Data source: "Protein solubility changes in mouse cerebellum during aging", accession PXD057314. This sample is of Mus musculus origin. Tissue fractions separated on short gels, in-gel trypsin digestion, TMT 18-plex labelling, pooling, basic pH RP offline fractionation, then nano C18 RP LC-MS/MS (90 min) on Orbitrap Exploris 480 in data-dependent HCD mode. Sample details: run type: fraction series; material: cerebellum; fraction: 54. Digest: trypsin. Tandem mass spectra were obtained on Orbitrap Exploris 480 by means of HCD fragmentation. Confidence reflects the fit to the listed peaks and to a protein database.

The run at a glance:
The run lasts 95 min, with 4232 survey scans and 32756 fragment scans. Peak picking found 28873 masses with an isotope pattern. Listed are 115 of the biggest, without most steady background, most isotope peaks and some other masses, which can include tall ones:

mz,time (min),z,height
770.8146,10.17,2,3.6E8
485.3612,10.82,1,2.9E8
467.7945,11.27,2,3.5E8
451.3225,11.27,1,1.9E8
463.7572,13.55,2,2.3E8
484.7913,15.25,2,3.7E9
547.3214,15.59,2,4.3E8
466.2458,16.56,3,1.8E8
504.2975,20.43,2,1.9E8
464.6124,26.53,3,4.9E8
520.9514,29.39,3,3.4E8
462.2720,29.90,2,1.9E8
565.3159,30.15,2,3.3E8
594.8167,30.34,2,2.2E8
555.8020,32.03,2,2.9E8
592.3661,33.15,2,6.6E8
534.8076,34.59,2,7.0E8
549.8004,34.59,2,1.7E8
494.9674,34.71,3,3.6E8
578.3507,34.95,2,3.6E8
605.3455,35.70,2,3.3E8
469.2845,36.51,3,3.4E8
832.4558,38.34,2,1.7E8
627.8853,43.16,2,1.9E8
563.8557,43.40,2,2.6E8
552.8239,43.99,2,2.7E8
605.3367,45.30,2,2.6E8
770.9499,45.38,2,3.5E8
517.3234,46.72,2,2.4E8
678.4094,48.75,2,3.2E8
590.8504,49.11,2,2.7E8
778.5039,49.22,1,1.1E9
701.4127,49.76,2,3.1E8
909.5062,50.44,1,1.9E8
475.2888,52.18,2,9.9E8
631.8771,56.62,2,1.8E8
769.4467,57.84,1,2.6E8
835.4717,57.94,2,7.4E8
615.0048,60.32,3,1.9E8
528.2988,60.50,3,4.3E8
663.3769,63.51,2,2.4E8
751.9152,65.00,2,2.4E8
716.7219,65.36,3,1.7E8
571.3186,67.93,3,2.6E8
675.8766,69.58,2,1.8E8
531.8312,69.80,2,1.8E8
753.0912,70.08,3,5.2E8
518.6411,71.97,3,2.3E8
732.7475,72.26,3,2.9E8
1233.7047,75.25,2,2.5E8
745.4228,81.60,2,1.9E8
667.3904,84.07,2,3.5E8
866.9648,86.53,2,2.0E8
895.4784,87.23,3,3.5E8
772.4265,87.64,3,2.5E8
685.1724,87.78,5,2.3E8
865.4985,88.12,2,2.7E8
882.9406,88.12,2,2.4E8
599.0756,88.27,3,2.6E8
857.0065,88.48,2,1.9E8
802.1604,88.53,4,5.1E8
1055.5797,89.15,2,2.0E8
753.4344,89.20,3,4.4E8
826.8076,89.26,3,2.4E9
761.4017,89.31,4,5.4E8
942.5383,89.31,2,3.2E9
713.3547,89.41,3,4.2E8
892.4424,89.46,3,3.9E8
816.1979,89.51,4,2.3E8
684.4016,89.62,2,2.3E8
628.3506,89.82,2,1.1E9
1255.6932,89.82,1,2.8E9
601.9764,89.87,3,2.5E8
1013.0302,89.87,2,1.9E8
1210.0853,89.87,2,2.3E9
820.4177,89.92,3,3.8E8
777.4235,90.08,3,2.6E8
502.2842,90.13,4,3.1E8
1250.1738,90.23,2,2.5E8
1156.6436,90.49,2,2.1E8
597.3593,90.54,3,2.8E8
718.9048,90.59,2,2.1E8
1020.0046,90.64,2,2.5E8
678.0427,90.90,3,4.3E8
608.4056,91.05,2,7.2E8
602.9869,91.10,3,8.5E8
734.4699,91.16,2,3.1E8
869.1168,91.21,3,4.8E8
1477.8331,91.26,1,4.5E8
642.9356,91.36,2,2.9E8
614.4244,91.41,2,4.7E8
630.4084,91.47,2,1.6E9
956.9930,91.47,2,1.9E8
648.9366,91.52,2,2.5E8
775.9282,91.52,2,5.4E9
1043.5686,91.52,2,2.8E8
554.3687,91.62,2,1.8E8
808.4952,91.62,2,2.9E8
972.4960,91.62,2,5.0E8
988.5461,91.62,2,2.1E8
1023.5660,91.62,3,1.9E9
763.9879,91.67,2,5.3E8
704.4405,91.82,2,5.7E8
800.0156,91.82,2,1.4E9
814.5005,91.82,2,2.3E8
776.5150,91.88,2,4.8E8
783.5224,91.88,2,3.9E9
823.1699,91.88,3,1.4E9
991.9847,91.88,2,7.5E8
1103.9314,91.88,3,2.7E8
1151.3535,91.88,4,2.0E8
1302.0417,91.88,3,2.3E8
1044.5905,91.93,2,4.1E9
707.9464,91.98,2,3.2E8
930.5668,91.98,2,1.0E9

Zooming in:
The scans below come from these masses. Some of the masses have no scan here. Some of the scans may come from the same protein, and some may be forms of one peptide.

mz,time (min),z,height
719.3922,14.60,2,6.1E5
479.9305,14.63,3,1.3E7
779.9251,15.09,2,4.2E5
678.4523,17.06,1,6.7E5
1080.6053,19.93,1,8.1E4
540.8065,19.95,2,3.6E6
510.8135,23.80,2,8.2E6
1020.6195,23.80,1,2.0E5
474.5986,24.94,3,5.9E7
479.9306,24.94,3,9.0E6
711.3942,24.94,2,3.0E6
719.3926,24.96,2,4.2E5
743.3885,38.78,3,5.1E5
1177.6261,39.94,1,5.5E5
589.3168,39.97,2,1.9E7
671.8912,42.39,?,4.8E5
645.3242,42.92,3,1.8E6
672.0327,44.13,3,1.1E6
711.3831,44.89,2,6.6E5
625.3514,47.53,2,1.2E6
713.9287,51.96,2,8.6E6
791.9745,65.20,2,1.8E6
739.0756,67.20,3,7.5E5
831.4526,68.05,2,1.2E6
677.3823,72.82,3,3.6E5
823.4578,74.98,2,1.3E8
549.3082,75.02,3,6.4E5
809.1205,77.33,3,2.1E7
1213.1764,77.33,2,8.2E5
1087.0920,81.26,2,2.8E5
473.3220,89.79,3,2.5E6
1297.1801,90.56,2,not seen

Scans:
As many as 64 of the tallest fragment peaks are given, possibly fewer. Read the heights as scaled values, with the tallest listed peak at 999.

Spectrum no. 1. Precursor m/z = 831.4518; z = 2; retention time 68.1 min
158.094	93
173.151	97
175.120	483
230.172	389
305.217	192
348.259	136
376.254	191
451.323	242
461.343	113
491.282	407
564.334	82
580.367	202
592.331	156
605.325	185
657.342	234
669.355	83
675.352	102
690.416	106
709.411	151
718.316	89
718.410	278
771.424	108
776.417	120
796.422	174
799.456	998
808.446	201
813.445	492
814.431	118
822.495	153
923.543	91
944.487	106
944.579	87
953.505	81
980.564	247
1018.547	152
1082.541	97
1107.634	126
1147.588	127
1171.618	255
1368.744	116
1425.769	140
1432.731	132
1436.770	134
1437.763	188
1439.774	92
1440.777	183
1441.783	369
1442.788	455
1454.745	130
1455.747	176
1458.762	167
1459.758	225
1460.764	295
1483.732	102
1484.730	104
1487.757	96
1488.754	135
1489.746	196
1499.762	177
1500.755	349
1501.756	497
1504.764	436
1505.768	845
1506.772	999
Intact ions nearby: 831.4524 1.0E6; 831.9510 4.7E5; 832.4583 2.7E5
ID: (+304.21)-ADTM(+15.99)TLEEK(+304.21) (99%)
Matched peaks:
whole tag	305.217
a(1)	348.259
b(1)	376.254
y(1)	451.323
b(2)	491.282
a(3)	564.334
y(2)	580.367
b(3)	592.331
y(3)	709.411
b(5)-64	776.417
precursor-64^2	799.456
y(4)	822.495
y(5)	923.543
b(6)	953.505
b(7)-64	1018.547
b(7)	1082.541
y(7)-64	1107.634
b(8)-64	1147.588
y(7)	1171.618

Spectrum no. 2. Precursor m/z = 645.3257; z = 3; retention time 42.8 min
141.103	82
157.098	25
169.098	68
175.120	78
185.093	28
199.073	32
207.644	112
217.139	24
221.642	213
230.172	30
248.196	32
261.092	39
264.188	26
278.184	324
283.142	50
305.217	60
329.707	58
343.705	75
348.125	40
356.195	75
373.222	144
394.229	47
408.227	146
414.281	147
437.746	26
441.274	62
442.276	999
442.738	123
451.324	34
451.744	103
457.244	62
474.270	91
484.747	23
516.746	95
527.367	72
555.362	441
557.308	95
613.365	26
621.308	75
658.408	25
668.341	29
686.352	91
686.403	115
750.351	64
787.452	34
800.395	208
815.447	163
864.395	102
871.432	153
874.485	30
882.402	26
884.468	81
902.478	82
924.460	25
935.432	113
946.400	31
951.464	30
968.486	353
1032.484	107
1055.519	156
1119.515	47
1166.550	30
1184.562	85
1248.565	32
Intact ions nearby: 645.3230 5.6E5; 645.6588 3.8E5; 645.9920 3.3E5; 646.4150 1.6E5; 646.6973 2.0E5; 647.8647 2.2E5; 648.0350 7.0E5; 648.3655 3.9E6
ID: (+304.21)-HLMESPANEM(+15.99)TPTR (99%)
Matched peaks:
int. PA-28	141.103
int. SP-28	157.098
int. PA	169.098
y(1)	175.120
int. SP	185.093
b(1)^2	221.642
int. ME	261.092
b(2)^2	278.184
int. PAN	283.142
whole tag	305.217
b(3)^2	343.705
int. MES	348.125
y(3)-17	356.195
y(3)	373.222
b(4)^2	408.227
a(1)	414.281
b(1)	442.276
b(5)-18^2	442.738
b(5)^2	451.744
y(4)-17	457.244
y(4)	474.270
y(9)-64^2	484.747
y(9)^2	516.746
a(2)	527.367
b(2)	555.362
y(5)-64	557.308
y(5)	621.308
a(3)	658.408
y(6)-64	686.352
b(3)	686.403
y(6)	750.351
a(4)	787.452
y(7)-64	800.395
b(4)	815.447
y(7)	864.395
y(8)-64	871.432
a(5)	874.485
b(5)-18	884.468
b(5)	902.478
y(8)	935.432
y(9)-64	968.486
y(9)	1032.484
y(10)-64	1055.519
y(10)	1119.515
y(11)-64	1184.562
y(11)	1248.565

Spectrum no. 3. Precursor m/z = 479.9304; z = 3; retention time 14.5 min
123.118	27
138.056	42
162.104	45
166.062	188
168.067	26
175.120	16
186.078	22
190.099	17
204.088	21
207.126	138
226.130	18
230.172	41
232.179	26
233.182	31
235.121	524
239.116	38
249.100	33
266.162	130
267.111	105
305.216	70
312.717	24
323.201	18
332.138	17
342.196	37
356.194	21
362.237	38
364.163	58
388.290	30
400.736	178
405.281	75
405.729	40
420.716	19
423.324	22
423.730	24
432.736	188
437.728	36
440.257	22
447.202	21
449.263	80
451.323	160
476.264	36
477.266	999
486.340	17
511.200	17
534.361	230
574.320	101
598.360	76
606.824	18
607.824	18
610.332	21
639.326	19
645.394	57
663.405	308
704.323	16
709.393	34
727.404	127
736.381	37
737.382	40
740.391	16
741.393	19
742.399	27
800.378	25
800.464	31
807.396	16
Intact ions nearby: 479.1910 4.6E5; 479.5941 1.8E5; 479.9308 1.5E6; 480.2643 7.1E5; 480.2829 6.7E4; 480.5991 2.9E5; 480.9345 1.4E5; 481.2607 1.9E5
ID: (+304.21)-GDPHEM(+15.99)K(+304.21) (99%)
Matched peaks:
whole tag	305.216
b(4)^2	356.194
b(1)	362.237
int. PHE	364.163
y(4)-64^2	400.736
b(5)^2	420.716
y(4)-18^2	423.730
y(4)^2	432.736
y(1)	451.323
b(2)	477.266
int. PHEM(+15.99)	511.200
y(2)-64	534.361
b(3)	574.320
y(2)	598.360
y(3)-64	663.405
y(3)-18	709.393
y(3)	727.404
y(4)-64	800.464

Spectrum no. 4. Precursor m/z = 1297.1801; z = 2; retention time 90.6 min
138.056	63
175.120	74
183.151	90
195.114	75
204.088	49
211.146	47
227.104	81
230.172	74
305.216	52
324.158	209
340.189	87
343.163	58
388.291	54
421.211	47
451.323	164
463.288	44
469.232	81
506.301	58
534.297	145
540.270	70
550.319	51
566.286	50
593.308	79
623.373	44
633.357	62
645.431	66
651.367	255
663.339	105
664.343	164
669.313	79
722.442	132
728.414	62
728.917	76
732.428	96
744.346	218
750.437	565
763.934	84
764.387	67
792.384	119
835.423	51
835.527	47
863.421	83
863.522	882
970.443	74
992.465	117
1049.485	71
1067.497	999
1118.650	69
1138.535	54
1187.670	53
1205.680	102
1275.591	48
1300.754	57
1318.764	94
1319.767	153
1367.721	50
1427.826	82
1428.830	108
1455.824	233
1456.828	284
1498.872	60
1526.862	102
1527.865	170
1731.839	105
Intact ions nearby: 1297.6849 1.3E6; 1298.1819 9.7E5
ID: (+304.21)-GTSTVLPSASLHAPPEPIEEAEG (99%)
Matched peaks:
int. LP-28	183.151
int. PP	195.114
int. LP	211.146
int. PE	227.104
whole tag	305.216
int. PPE	324.158
int. EPI	340.189
int. PSAS	343.163
int. PPEP	421.211
b(2)	463.288
int. EPIE	469.232
int. PPEPI	534.297
int. PIEEA	540.270
b(3)	550.319
int. PEPIE	566.286
int. PSASLH	593.308
a(4)	623.373
b(4)-18	633.357
b(4)	651.367
int. PPEPIE	663.339
int. PIEEAE	669.313
a(5)	722.442
b(12)^2	728.414
b(12)^2+i	728.917
b(5)-18	732.428
y(7)	744.346
b(5)	750.437
b(13)^2	763.934
a(6)	835.527
b(6)	863.522
y(9)	970.443
y(10)-18	1049.485
y(10)	1067.497
b(9)	1118.650
y(11)	1138.535
b(10)-18	1187.670
b(10)	1205.680
y(12)	1275.591
b(11)-18	1300.754
b(11)	1318.764
a(12)	1427.826
a(12)+i	1428.830
b(12)	1455.824
b(12)+i	1456.828
a(13)	1498.872
b(13)	1526.862
b(13)+i	1527.865

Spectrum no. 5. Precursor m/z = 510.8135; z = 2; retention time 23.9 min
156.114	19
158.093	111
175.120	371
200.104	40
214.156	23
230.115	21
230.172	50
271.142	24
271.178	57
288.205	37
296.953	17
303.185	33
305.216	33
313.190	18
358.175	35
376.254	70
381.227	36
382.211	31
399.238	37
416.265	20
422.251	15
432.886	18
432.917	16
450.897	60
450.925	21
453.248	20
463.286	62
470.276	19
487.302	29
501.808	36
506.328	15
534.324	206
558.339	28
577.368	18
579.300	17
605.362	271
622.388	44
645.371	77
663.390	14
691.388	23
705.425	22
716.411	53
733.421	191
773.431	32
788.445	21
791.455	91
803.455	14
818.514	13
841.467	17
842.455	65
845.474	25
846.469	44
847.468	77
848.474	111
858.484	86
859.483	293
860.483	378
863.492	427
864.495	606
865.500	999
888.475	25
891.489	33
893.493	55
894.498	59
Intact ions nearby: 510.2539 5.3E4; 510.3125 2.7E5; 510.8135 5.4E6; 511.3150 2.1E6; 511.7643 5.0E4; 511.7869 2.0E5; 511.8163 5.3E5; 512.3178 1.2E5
ID: (+304.21)-ASAAQLR (99%)
Matched peaks:
y(1)-17	158.093
y(1)	175.120
int. SAA	230.115
int. AAQ	271.142
y(2)-17	271.178
y(2)	288.205
whole tag	305.216
int. AQL	313.190
int. SAAQ	358.175
b(1)	376.254
y(3)-17	399.238
y(3)	416.265
b(2)	463.286
y(4)-17	470.276
y(4)	487.302
precursor-18^2	501.808
a(3)	506.328
b(3)	534.324
y(5)	558.339
a(4)	577.368
b(4)	605.362
y(6)	645.371
a(5)	705.425
b(5)	733.421

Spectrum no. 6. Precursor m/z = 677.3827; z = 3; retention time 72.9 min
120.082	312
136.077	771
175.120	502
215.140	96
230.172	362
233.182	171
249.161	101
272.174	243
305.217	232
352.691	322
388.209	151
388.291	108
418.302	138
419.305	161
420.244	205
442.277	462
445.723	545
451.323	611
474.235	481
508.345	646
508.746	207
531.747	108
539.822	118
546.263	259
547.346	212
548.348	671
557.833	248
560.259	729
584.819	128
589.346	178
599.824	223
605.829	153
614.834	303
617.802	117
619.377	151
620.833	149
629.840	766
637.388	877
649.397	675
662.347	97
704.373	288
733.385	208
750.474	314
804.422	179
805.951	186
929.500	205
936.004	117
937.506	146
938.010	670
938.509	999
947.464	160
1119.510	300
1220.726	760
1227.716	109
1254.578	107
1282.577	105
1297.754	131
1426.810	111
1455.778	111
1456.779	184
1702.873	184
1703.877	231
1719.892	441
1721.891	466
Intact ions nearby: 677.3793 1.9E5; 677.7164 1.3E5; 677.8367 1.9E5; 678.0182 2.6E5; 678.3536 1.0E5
ID: (+304.21)-DNAGAATEEFIK(+304.21)R (90%)
Matched peaks:
immonium F	120.082
y(1)	175.120
whole tag	305.217
b(1)	420.244
b(4)	662.347
b(5)	733.385
b(6)	804.422
y(12)^2	805.951
y(8)	1297.754

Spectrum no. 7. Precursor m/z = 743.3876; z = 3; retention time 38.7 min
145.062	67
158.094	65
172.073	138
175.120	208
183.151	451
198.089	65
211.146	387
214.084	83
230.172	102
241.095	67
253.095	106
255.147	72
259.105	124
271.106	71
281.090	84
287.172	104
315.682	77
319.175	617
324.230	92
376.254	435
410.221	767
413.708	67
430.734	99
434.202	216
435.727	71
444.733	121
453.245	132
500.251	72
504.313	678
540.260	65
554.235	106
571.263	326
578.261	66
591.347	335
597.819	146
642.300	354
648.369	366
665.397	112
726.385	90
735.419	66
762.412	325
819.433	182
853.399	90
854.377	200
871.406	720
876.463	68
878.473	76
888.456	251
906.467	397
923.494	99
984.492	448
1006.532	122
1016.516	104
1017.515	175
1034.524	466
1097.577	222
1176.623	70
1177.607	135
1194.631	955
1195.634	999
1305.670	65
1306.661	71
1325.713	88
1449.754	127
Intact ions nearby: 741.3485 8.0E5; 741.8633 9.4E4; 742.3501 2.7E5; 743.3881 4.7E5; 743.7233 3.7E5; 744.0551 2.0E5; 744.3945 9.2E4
ID: (+304.21)-AQSGNGSQPLLQTAHDSGR (99%)
Matched peaks:
int. SG	145.062
y(1)-17	158.094
int. GN	172.073
y(1)	175.120
int. PL-28	183.151
int. PL	211.146
int. SGN-18	241.095
int. HD	253.095
int. SGN	259.105
y(3)	319.175
int. PLL	324.230
b(1)	376.254
y(4)	434.202
b(2)	504.313
y(5)-17	554.235
y(5)	571.263
b(3)	591.347
y(11)^2	597.819
y(6)	642.300
b(4)	648.369
b(5)	762.412
b(6)	819.433
y(8)-18	853.399
y(8)-17	854.377
y(8)	871.406
a(7)	878.473
b(7)-18	888.456
b(7)	906.467
y(9)	984.492
a(8)	1006.532
b(8)-18	1016.516
b(8)	1034.524
y(10)	1097.577
y(11)-18	1176.623
y(11)-17	1177.607
y(11)	1194.631
y(11)+i	1195.634
y(12)-17	1305.670

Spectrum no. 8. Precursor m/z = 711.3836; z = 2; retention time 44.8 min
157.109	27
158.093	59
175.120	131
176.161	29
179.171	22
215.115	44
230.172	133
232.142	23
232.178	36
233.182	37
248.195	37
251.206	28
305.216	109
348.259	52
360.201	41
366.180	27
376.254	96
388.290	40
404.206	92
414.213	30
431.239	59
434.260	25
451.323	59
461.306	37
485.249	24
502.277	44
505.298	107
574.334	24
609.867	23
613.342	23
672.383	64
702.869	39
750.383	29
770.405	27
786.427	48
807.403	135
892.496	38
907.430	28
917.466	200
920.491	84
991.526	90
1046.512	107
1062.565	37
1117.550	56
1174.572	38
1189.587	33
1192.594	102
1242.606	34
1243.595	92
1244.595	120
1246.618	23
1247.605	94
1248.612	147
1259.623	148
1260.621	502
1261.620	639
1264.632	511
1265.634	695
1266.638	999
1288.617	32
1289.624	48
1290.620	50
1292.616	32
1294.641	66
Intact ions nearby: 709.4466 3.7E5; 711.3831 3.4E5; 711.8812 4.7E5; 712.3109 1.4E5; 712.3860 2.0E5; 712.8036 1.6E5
ID: (+304.21)-AEMNGLAAQGR (99%)
Matched peaks:
y(1)-18	157.109
y(1)-17	158.093
y(1)	175.120
y(2)-17	215.115
y(2)	232.142
whole tag	305.216
a(1)	348.259
y(3)	360.201
b(1)	376.254
y(4)-17	414.213
y(4)	431.239
y(5)-17	485.249
y(5)	502.277
b(2)	505.298
y(7)	672.383
precursor-17^2	702.869
b(4)	750.383
y(8)	786.427
b(5)	807.403
a(6)	892.496
y(9)	917.466
b(6)	920.491
b(7)	991.526
y(10)	1046.512
b(8)	1062.565

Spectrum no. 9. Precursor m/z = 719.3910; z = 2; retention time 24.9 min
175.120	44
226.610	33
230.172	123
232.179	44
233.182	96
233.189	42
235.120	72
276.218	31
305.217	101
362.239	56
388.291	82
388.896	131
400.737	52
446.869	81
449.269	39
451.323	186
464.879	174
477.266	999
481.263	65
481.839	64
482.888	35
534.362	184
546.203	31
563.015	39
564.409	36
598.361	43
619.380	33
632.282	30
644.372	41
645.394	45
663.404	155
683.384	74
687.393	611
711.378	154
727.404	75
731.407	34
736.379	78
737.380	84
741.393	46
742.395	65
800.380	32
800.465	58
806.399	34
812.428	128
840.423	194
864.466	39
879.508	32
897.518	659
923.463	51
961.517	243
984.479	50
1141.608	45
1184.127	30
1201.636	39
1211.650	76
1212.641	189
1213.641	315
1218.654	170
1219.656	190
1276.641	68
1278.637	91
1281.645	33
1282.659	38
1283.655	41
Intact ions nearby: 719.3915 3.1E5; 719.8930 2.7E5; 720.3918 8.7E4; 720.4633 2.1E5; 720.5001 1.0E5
The same neutral mass as scan 3, in a different charge state, but 10 min later. The peaks in common include scan 3's b(1), b(2), y(1), y(2) and y(3).
ID: (+304.21)-GDPHEM(+15.99)K(+304.21) (99%)
Matched peaks:
whole tag	305.217
b(1)	362.239
a(2)	449.269
y(1)	451.323
b(2)	477.266
y(5)^2	481.263
y(2)-64	534.362
y(2)	598.361
y(3)-64	663.404
a(4)	683.384
precursor-64^2	687.393
b(4)	711.378
y(3)	727.404
y(4)-64	800.465
a(5)	812.428
b(5)	840.423
y(4)	864.466
y(5)-64	897.518
b(6)-64	923.463
y(5)	961.517

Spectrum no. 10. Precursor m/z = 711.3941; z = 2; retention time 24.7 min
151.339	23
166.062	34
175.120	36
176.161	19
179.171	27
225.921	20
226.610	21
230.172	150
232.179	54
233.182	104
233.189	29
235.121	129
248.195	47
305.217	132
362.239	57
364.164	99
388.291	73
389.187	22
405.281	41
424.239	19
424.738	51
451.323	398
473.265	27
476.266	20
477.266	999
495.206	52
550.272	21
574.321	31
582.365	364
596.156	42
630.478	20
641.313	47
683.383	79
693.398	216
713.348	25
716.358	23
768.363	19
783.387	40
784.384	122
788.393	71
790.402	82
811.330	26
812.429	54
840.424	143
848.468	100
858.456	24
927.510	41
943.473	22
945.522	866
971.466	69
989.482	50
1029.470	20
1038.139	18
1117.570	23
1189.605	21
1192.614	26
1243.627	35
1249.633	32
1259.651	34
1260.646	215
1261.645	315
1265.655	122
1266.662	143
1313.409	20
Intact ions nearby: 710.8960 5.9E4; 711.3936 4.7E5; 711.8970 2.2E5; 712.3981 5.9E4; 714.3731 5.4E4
Relative to scan 9, this peptide measures about 15.99 Da lighter. Recurring here: that scan's b(1), b(2), b(5) and y(1). Moved by the same mass, divided by the ion's charge: scan 9's y(2) to 582.365, y(4) to 848.468, y(5) to 945.522, y(5)^2 to 473.265.
ID: (+304.21)-GDPHEMK(+304.21) (95%)
Matched peaks:
int. PH	235.121
whole tag	305.217
b(1)	362.239
int. PHE	364.164
y(4)^2	424.738
y(1)	451.323
y(5)^2	473.265
b(2)	477.266
int. PHEM	495.206
b(3)	574.321
y(2)	582.365
y(3)-18	693.398
a(5)	812.429
b(5)	840.424
y(4)	848.468
y(5)-18	927.510
a(6)	943.473
y(5)	945.522
b(6)	971.466

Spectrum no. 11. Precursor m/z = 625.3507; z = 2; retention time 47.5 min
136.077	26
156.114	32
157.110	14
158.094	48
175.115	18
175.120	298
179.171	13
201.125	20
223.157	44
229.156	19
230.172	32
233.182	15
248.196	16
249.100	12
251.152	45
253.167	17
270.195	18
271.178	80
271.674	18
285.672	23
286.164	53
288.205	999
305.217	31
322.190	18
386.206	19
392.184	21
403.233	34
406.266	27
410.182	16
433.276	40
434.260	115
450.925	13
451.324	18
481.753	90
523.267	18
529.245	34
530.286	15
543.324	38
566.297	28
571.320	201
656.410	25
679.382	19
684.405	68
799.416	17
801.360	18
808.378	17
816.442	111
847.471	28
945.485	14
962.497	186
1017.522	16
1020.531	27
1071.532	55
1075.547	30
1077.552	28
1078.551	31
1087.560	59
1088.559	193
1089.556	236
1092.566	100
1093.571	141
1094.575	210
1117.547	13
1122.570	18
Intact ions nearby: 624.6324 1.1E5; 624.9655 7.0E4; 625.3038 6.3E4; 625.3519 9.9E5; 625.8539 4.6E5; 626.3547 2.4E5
ID: (+304.21)-EHIYDLR (99%)
Matched peaks:
immonium Y	136.077
y(1)-18	157.110
y(1)-17	158.094
y(1)	175.120
int. HI-28	223.157
int. HI	251.152
y(2)-18	270.195
y(2)-17	271.178
y(2)	288.205
whole tag	305.217
y(3)-17	386.206
int. IYD	392.184
y(3)	403.233
a(1)	406.266
b(1)	434.260
b(5)^2	481.753
int. HIYD	529.245
a(2)	543.324
y(4)	566.297
b(2)	571.320
a(3)	656.410
y(5)	679.382
b(3)	684.405
y(6)-17	799.416
y(6)	816.442
b(4)	847.471
b(5)	962.497

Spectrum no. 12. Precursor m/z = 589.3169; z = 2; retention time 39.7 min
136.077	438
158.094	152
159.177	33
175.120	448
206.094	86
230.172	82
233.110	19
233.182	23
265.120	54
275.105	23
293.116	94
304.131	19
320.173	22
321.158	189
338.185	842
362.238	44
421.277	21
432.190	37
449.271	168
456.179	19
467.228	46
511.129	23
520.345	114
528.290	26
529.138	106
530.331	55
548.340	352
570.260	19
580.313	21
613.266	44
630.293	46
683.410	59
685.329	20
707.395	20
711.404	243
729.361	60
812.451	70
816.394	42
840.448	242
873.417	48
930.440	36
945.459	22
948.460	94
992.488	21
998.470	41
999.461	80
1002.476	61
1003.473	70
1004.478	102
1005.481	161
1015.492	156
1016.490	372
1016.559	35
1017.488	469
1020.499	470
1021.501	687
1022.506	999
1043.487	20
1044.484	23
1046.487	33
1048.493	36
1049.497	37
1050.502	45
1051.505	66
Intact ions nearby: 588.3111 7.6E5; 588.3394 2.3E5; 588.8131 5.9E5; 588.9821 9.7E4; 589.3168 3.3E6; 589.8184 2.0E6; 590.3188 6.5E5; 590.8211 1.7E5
ID: (+304.21)-GSVYEYR (99%)
Matched peaks:
immonium Y	136.077
y(1)-17	158.094
y(1)	175.120
int. YE-28	265.120
int. YE-18	275.105
int. YE	293.116
y(2)-18	320.173
y(2)-17	321.158
y(2)	338.185
b(1)	362.238
a(2)	421.277
b(2)	449.271
int. YEY	456.179
y(3)	467.228
a(3)	520.345
b(3)-18	530.331
b(3)	548.340
precursor-18^2	580.313
y(4)-17	613.266
y(4)	630.293
a(4)	683.410
b(4)	711.404
y(5)	729.361
a(5)	812.451
y(6)	816.394
b(5)	840.448

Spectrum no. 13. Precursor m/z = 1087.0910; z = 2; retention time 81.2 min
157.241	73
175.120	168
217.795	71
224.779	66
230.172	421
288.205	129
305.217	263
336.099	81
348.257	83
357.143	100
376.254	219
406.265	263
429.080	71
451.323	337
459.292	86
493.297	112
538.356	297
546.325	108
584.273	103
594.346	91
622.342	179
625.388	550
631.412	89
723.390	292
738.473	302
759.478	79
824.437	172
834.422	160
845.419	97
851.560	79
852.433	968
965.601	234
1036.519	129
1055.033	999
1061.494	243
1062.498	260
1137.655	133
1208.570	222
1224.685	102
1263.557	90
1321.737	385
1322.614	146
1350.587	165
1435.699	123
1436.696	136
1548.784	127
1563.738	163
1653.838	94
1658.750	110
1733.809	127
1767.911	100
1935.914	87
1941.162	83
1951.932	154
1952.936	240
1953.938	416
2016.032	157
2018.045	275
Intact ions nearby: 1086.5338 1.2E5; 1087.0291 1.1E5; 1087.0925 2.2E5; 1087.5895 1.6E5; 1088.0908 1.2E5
ID: (+304.21)-TSETEPSGDNLLSSK(+304.21) (99%)
Matched peaks:
whole tag	305.217
int. PSGD	357.143
b(1)	406.265
y(1)	451.323
b(2)	493.297
y(2)	538.356
int. PSGDNL	584.273
a(3)	594.346
b(3)	622.342
y(3)	625.388
b(4)	723.390
y(4)	738.473
a(5)	824.437
b(5)-18	834.422
y(5)	851.560
b(5)	852.433
y(6)	965.601
b(7)	1036.519
y(8)	1137.655
b(9)	1208.570
y(9)	1224.685
y(10)	1321.737
b(10)	1322.614
b(11)	1435.699
b(11)+i	1436.696
b(12)	1548.784
y(14)	1767.911
Further peaks fit a co-eluting peptide: (+304.21)-AM(+15.99)SLVSSDSEGEQNELR, charge 2, m/z 1086.53; its peaks: y(1) 175.120, y(2) 288.205, y(7) 845.419, y(9) 1061.494, y(11) 1263.557, y(12) 1350.587

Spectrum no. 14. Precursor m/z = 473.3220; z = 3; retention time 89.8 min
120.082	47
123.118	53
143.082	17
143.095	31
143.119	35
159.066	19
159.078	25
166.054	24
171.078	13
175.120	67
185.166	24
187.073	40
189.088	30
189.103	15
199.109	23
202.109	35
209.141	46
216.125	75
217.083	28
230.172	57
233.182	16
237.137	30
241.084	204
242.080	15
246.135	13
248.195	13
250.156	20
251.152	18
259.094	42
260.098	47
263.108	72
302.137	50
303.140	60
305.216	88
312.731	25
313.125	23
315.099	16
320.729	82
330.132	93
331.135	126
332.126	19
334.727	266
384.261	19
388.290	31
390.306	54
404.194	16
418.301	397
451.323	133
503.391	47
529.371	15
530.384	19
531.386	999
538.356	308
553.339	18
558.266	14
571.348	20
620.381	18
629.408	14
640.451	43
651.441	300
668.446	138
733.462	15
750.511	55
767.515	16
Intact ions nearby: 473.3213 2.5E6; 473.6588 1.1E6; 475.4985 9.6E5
ID: (+304.21)-LLHVLSK(+304.21) (99%)
Matched peaks:
int. HV-28	209.141
int. HV	237.137
int. LH	251.152
whole tag	305.216
b(3)^2	334.727
b(4)^2	384.261
a(1)	390.306
b(1)	418.301
y(1)	451.323
a(2)	503.391
b(2)	531.386
y(2)	538.356
a(3)	640.451
y(3)	651.441
b(3)	668.446
y(4)	750.511
b(4)	767.515

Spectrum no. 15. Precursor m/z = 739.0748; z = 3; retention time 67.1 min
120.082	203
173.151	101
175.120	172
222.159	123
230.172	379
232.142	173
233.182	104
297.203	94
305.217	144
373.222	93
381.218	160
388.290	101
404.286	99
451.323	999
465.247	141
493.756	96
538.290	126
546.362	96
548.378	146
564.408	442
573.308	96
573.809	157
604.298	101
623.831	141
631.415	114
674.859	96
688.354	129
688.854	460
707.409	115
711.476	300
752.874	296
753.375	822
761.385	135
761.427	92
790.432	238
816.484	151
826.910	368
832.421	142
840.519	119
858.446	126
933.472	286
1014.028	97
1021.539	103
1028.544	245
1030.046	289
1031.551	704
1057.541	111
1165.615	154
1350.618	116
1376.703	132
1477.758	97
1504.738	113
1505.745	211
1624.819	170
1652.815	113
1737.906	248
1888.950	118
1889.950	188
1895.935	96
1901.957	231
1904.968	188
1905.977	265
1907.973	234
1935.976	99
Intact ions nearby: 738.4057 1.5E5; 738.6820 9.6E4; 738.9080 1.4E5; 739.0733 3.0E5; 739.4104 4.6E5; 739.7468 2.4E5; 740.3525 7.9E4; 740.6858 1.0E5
ID: (+304.21)-GQRDNAGAATEEFIK(+304.21) (99%)
Matched peaks:
immonium F	120.082
whole tag	305.217
b(4)^2	381.218
y(1)	451.323
b(6)-17^2	465.247
b(7)-17^2	493.756
y(2)	564.408
b(9)^2	573.308
b(10)^2	623.831
b(11)^2	688.354
y(3)	711.476
b(12)^2	752.874
b(4)	761.427
y(4)	840.519
b(5)-17	858.446
b(8)-17	1057.541
b(12)	1504.738

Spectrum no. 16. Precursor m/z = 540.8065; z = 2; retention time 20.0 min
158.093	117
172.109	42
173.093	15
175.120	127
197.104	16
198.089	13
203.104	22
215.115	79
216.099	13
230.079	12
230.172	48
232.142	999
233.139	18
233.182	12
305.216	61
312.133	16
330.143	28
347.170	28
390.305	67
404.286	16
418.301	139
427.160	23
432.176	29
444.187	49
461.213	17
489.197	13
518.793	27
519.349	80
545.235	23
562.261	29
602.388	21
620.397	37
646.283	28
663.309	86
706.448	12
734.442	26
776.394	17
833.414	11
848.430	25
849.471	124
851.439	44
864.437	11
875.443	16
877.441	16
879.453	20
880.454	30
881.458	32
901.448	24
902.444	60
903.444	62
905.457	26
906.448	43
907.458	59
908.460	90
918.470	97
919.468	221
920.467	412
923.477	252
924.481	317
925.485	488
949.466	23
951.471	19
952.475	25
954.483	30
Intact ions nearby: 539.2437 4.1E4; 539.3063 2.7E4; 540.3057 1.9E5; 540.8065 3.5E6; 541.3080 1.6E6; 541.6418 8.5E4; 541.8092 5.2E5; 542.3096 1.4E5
ID: (+304.21)-ITTNDGR (99%)
Matched peaks:
y(1)-17	158.093
y(1)	175.120
int. TN-18	198.089
int. TT	203.104
y(2)-17	215.115
int. TN	216.099
int. ND	230.079
y(2)	232.142
whole tag	305.216
y(3)-17	330.143
y(3)	347.170
a(1)	390.305
b(1)	418.301
int. TTND	432.176
y(4)-17	444.187
y(4)	461.213
b(2)	519.349
y(5)-17	545.235
y(5)	562.261
b(3)-18	602.388
b(3)	620.397
y(6)-17	646.283
y(6)	663.309
a(4)	706.448
b(4)	734.442
b(5)	849.471

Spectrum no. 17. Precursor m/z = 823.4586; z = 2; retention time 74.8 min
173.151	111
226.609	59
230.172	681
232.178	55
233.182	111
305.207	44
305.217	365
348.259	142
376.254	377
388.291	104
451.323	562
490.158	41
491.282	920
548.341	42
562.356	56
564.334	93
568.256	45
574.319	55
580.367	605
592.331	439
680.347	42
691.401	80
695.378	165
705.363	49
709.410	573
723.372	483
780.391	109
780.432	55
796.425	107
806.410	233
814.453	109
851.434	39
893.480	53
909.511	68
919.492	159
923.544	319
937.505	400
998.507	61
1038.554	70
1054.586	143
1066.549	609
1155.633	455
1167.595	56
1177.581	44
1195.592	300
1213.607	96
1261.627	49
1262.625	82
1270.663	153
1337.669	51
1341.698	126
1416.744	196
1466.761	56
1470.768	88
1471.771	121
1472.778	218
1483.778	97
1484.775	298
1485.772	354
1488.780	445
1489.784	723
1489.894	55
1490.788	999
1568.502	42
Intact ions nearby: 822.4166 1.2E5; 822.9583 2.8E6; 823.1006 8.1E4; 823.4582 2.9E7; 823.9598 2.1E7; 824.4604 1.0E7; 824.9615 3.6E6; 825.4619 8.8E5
Compared with scan 1, the neutral mass is about 15.99 Da lighter. The peaks in common include scan 1's b(1), b(2), b(3), y(1), y(2), y(3) and y(5). Shifted by that mass: that scan's b(6) to 937.505, b(7) to 1066.549, y(7) to 1155.633.
ID: (+304.21)-ADTMTLEEK(+304.21) (99%)
Matched peaks:
whole tag	305.217
a(1)	348.259
b(1)	376.254
y(1)	451.323
b(2)	491.282
y(2)-18	562.356
a(3)	564.334
b(3)-18	574.319
y(2)	580.367
b(3)	592.331
y(3)-18	691.401
a(4)	695.378
b(4)-18	705.363
y(3)	709.410
b(4)	723.372
b(5)-18	806.410
precursor-18^2	814.453
a(6)	909.511
b(6)-18	919.492
y(5)	923.544
b(6)	937.505
a(7)	1038.554
y(6)	1054.586
b(7)	1066.549
y(7)	1155.633
a(8)	1167.595
b(8)-18	1177.581
b(8)	1195.592
y(8)	1270.663

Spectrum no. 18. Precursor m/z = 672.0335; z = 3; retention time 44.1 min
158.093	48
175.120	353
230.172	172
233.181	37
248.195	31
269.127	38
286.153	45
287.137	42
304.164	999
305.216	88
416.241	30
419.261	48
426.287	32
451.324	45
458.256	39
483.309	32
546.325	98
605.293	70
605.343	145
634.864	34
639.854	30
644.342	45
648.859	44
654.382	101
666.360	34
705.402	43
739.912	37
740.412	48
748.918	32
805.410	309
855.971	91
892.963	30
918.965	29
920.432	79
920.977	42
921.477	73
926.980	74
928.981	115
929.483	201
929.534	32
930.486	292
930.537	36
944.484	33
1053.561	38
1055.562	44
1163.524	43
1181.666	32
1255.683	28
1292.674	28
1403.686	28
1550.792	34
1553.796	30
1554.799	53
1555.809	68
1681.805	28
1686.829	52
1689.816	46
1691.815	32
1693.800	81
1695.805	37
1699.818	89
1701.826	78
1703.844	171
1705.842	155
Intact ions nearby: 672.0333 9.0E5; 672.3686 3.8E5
ID: (+304.21)-NK(+304.21)NEDSLSVDER (99%)
Matched peaks:
y(1)-17	158.093
y(1)	175.120
y(2)-18	286.153
y(2)-17	287.137
y(2)	304.164
whole tag	305.216
b(1)	419.261
b(2)^2	426.287
b(3)^2	483.309
y(5)	605.293
b(5)^2	605.343
b(6)-18^2	639.854
b(6)^2	648.859
precursor-17^3	666.360
b(7)^2	705.402
b(8)-18^2	739.912
b(8)-17^2	740.412
b(8)^2	748.918
y(7)	805.410
b(10)^2	855.971
y(8)	920.432
y(10)	1163.524

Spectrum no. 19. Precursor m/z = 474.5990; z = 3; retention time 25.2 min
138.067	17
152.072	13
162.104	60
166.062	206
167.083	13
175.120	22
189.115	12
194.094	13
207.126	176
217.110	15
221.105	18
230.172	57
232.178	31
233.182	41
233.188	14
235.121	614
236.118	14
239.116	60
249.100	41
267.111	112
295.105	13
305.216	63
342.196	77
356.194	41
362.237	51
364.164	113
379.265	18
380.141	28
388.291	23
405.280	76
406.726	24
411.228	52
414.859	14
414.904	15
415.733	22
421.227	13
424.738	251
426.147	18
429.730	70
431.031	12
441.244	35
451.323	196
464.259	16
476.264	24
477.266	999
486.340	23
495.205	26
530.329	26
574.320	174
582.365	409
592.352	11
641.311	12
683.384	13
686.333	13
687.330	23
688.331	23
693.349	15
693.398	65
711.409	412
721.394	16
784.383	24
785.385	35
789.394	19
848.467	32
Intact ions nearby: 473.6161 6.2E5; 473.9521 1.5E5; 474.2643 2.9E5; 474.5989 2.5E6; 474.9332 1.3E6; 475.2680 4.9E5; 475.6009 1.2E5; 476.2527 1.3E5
Same neutral mass as scan 10, at another charge. Shared peaks include that scan's b(1), b(2), b(3), y(1), y(2), y(4) and y(4)^2.
ID: (+304.21)-GDPHEMK(+304.21) (99%)
Matched peaks:
int. PH-28	207.126
int. PH	235.121
int. HE-28	239.116
int. HE-18	249.100
int. HE	267.111
whole tag	305.216
b(4)^2	356.194
b(1)	362.237
int. PHE	364.164
y(4)-18^2	415.733
y(4)^2	424.738
y(1)	451.323
y(5)-18^2	464.259
b(2)	477.266
int. PHEM	495.205
b(3)	574.320
y(2)	582.365
y(3)-18	693.398
y(3)	711.409
y(4)	848.467

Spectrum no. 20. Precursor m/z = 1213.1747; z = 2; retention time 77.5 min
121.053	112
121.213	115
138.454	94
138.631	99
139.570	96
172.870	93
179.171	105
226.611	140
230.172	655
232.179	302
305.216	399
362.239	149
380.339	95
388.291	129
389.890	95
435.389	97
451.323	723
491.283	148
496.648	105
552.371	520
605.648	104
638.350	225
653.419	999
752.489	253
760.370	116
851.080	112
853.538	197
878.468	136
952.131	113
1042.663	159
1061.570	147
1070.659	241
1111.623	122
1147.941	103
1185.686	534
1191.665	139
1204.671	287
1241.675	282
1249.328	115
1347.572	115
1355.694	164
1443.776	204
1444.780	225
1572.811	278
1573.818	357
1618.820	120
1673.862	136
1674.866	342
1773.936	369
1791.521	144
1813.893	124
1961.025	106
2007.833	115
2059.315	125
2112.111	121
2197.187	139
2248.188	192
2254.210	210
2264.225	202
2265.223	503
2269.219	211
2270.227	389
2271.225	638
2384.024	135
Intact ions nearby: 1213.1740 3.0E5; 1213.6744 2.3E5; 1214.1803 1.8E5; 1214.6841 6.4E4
ID: (+304.21)-GEFK(+304.21)DEEETVTTK(+304.21) (99%)
Matched peaks:
whole tag	305.216
b(1)	362.239
y(1)	451.323
b(2)	491.283
y(2)	552.371
b(3)	638.350
y(3)	653.419
y(4)	752.489
y(5)	853.538
a(4)	1042.663
b(4)	1070.659
y(7)	1111.623
b(5)	1185.686
precursor-17^2	1204.671
y(9)	1355.694
b(7)	1443.776
b(7)+i	1444.780
b(8)	1572.811
b(8)+i	1573.818
b(9)	1673.862

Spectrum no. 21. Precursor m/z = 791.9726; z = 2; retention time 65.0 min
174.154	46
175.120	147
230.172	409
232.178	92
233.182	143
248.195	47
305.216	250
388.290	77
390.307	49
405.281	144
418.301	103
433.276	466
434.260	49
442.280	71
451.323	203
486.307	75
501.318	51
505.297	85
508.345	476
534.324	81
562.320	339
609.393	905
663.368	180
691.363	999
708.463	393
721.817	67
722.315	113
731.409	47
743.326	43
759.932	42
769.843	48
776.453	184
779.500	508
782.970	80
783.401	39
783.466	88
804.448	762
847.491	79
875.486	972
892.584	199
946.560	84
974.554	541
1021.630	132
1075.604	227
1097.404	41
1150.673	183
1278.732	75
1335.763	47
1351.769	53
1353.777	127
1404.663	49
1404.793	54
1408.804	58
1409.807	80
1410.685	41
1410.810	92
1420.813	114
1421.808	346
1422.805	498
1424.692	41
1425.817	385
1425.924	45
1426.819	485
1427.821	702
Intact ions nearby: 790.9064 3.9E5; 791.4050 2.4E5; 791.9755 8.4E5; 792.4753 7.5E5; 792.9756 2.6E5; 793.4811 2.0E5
ID: (+304.21)-QEEIAVTGK(+304.21) (99%)
Matched peaks:
whole tag	305.216
a(1)	405.281
b(1)	433.276
y(1)	451.323
y(2)	508.345
a(2)	534.324
b(2)	562.320
y(3)	609.393
a(3)	663.368
b(3)	691.363
y(4)	708.463
a(4)	776.453
y(5)	779.500
precursor-18^2	782.970
precursor-17^2	783.466
b(4)	804.448
a(5)	847.491
b(5)	875.486
y(6)	892.584
a(6)	946.560
b(6)	974.554
y(7)	1021.630
b(7)	1075.604
y(8)	1150.673

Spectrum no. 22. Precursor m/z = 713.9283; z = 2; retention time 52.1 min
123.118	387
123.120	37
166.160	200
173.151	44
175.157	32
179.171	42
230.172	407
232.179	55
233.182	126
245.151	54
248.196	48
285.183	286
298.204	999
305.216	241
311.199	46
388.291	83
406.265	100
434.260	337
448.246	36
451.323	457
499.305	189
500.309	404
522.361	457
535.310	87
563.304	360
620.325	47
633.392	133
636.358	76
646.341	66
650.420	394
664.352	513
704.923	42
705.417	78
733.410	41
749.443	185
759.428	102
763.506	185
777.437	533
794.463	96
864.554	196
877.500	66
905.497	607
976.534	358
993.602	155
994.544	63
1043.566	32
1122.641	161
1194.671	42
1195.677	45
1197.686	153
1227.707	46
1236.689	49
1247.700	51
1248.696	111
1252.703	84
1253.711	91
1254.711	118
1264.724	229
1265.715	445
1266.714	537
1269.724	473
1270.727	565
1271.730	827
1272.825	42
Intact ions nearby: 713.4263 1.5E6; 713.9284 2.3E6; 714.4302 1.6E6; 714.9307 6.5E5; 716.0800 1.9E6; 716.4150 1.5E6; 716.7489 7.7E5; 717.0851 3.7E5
ID: (+304.21)-EETLQAK(+304.21) (99%)
Matched peaks:
whole tag	305.216
a(1)	406.265
b(1)	434.260
y(1)	451.323
y(2)	522.361
a(2)	535.310
b(2)	563.304
y(3)-17	633.392
a(3)	636.358
b(3)-18	646.341
y(3)	650.420
b(3)	664.352
precursor-18^2	704.923
precursor-17^2	705.417
a(4)	749.443
b(4)-18	759.428
y(4)	763.506
b(4)	777.437
y(5)	864.554
a(5)	877.500
b(5)	905.497
b(6)	976.534
y(6)	993.602

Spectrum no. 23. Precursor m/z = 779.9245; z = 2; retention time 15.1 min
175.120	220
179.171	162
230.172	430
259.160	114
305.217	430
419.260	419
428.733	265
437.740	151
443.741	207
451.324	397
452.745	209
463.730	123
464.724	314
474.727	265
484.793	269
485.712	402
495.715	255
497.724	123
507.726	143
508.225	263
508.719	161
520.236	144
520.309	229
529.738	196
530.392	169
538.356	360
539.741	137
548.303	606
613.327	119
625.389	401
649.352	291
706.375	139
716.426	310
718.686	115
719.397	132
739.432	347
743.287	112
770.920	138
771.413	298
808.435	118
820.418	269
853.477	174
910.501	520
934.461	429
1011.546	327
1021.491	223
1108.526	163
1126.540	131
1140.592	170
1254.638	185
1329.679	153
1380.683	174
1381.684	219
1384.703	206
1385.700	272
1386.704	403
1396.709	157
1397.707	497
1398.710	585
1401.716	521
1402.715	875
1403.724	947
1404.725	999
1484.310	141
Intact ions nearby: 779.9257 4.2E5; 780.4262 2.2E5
ID: (+304.21)-NETGNNSSK(+304.21) (99%)
Matched peaks:
whole tag	305.217
b(1)	419.260
y(1)	451.324
a(2)	520.309
y(2)	538.356
b(2)	548.303
y(3)	625.389
b(3)	649.352
b(4)	706.375
y(4)	739.432
precursor-18^2	770.920
precursor-17^2	771.413
b(5)	820.418
y(5)	853.477
y(6)	910.501
b(6)	934.461
y(7)	1011.546
b(7)	1021.491
b(8)	1108.526
y(8)	1140.592

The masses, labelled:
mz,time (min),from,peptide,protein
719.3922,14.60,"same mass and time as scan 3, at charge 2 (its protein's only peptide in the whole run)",(+304.21)-GDPHEM(+15.99)K(+304.21),Ndufa10 (rests on one peptide)
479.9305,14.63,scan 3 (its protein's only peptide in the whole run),(+304.21)-GDPHEM(+15.99)K(+304.21),Ndufa10 (rests on one peptide)
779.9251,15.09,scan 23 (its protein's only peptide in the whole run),(+304.21)-NETGNNSSK(+304.21),Cnot10 (rests on one peptide)
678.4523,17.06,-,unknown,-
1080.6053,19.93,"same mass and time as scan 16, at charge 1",(+304.21)-ITTNDGR,Vcpip1
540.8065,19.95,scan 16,(+304.21)-ITTNDGR,Vcpip1
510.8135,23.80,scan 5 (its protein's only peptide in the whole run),(+304.21)-ASAAQLR,Ube2m (rests on one peptide)
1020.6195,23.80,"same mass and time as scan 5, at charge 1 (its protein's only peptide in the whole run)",(+304.21)-ASAAQLR,Ube2m (rests on one peptide)
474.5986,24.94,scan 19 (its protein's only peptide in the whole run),(+304.21)-GDPHEMK(+304.21),Ndufa10 (rests on one peptide)
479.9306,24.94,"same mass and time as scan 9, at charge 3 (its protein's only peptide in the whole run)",(+304.21)-GDPHEM(+15.99)K(+304.21),Ndufa10 (rests on one peptide)
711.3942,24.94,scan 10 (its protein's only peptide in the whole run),(+304.21)-GDPHEMK(+304.21),Ndufa10 (rests on one peptide)
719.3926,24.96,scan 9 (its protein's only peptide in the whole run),(+304.21)-GDPHEM(+15.99)K(+304.21),Ndufa10 (rests on one peptide)
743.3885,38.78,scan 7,(+304.21)-AQSGNGSQPLLQTAHDSGR,Spry2
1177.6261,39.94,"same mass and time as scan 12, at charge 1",(+304.21)-GSVYEYR,Oplah
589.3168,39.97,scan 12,(+304.21)-GSVYEYR,Oplah
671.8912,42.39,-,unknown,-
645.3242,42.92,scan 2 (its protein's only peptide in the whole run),(+304.21)-HLMESPANEM(+15.99)TPTR,Lap3 (rests on one peptide)
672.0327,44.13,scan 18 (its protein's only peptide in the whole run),(+304.21)-NK(+304.21)NEDSLSVDER,C6 (rests on one peptide)
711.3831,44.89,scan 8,(+304.21)-AEMNGLAAQGR,Aldoc
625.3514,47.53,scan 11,(+304.21)-EHIYDLR,Clint1
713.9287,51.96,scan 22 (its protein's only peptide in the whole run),(+304.21)-EETLQAK(+304.21),Nos1 (rests on one peptide)
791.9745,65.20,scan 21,(+304.21)-QEEIAVTGK(+304.21),Vcpip1
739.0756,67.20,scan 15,(+304.21)-GQRDNAGAATEEFIK(+304.21),Aldoc
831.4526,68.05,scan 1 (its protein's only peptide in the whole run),(+304.21)-ADTM(+15.99)TLEEK(+304.21),Septin3 (rests on one peptide)
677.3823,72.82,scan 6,(+304.21)-DNAGAATEEFIK(+304.21)R,Aldoc
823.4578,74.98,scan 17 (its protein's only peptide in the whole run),(+304.21)-ADTMTLEEK(+304.21),Septin3 (rests on one peptide)
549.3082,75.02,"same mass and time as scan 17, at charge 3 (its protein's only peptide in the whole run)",(+304.21)-ADTMTLEEK(+304.21),Septin3 (rests on one peptide)
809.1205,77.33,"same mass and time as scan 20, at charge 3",(+304.21)-GEFK(+304.21)DEEETVTTK(+304.21),Clint1
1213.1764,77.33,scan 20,(+304.21)-GEFK(+304.21)DEEETVTTK(+304.21),Clint1
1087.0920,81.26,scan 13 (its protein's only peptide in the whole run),(+304.21)-TSETEPSGDNLLSSK(+304.21),Arhgap31 (rests on one peptide)
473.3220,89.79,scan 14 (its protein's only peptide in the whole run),(+304.21)-LLHVLSK(+304.21),Plcd4 (rests on one peptide)
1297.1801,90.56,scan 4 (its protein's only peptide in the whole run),(+304.21)-GTSTVLPSASLHAPPEPIEEAEG,Fam117b (rests on one peptide)

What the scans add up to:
- Scans 6, 8 and 15: 3 peptides of Fructose-bisphosphate aldolase C (Aldoc, P05063). These scans cover residues 316-342 of its 363 residues.
- Scans 11 and 20: 2 peptides of Clathrin interactor 1 (Clint1, Q99KN9). These scans cover residues 111-117 and 256-268 of its 631 residues.
- Scans 16 and 21: 2 peptides of Deubiquitinating protein VCPIP1 (Vcpip1, Q8CDG3). These scans cover residues 778-784 and 870-878 of its 1220 residues.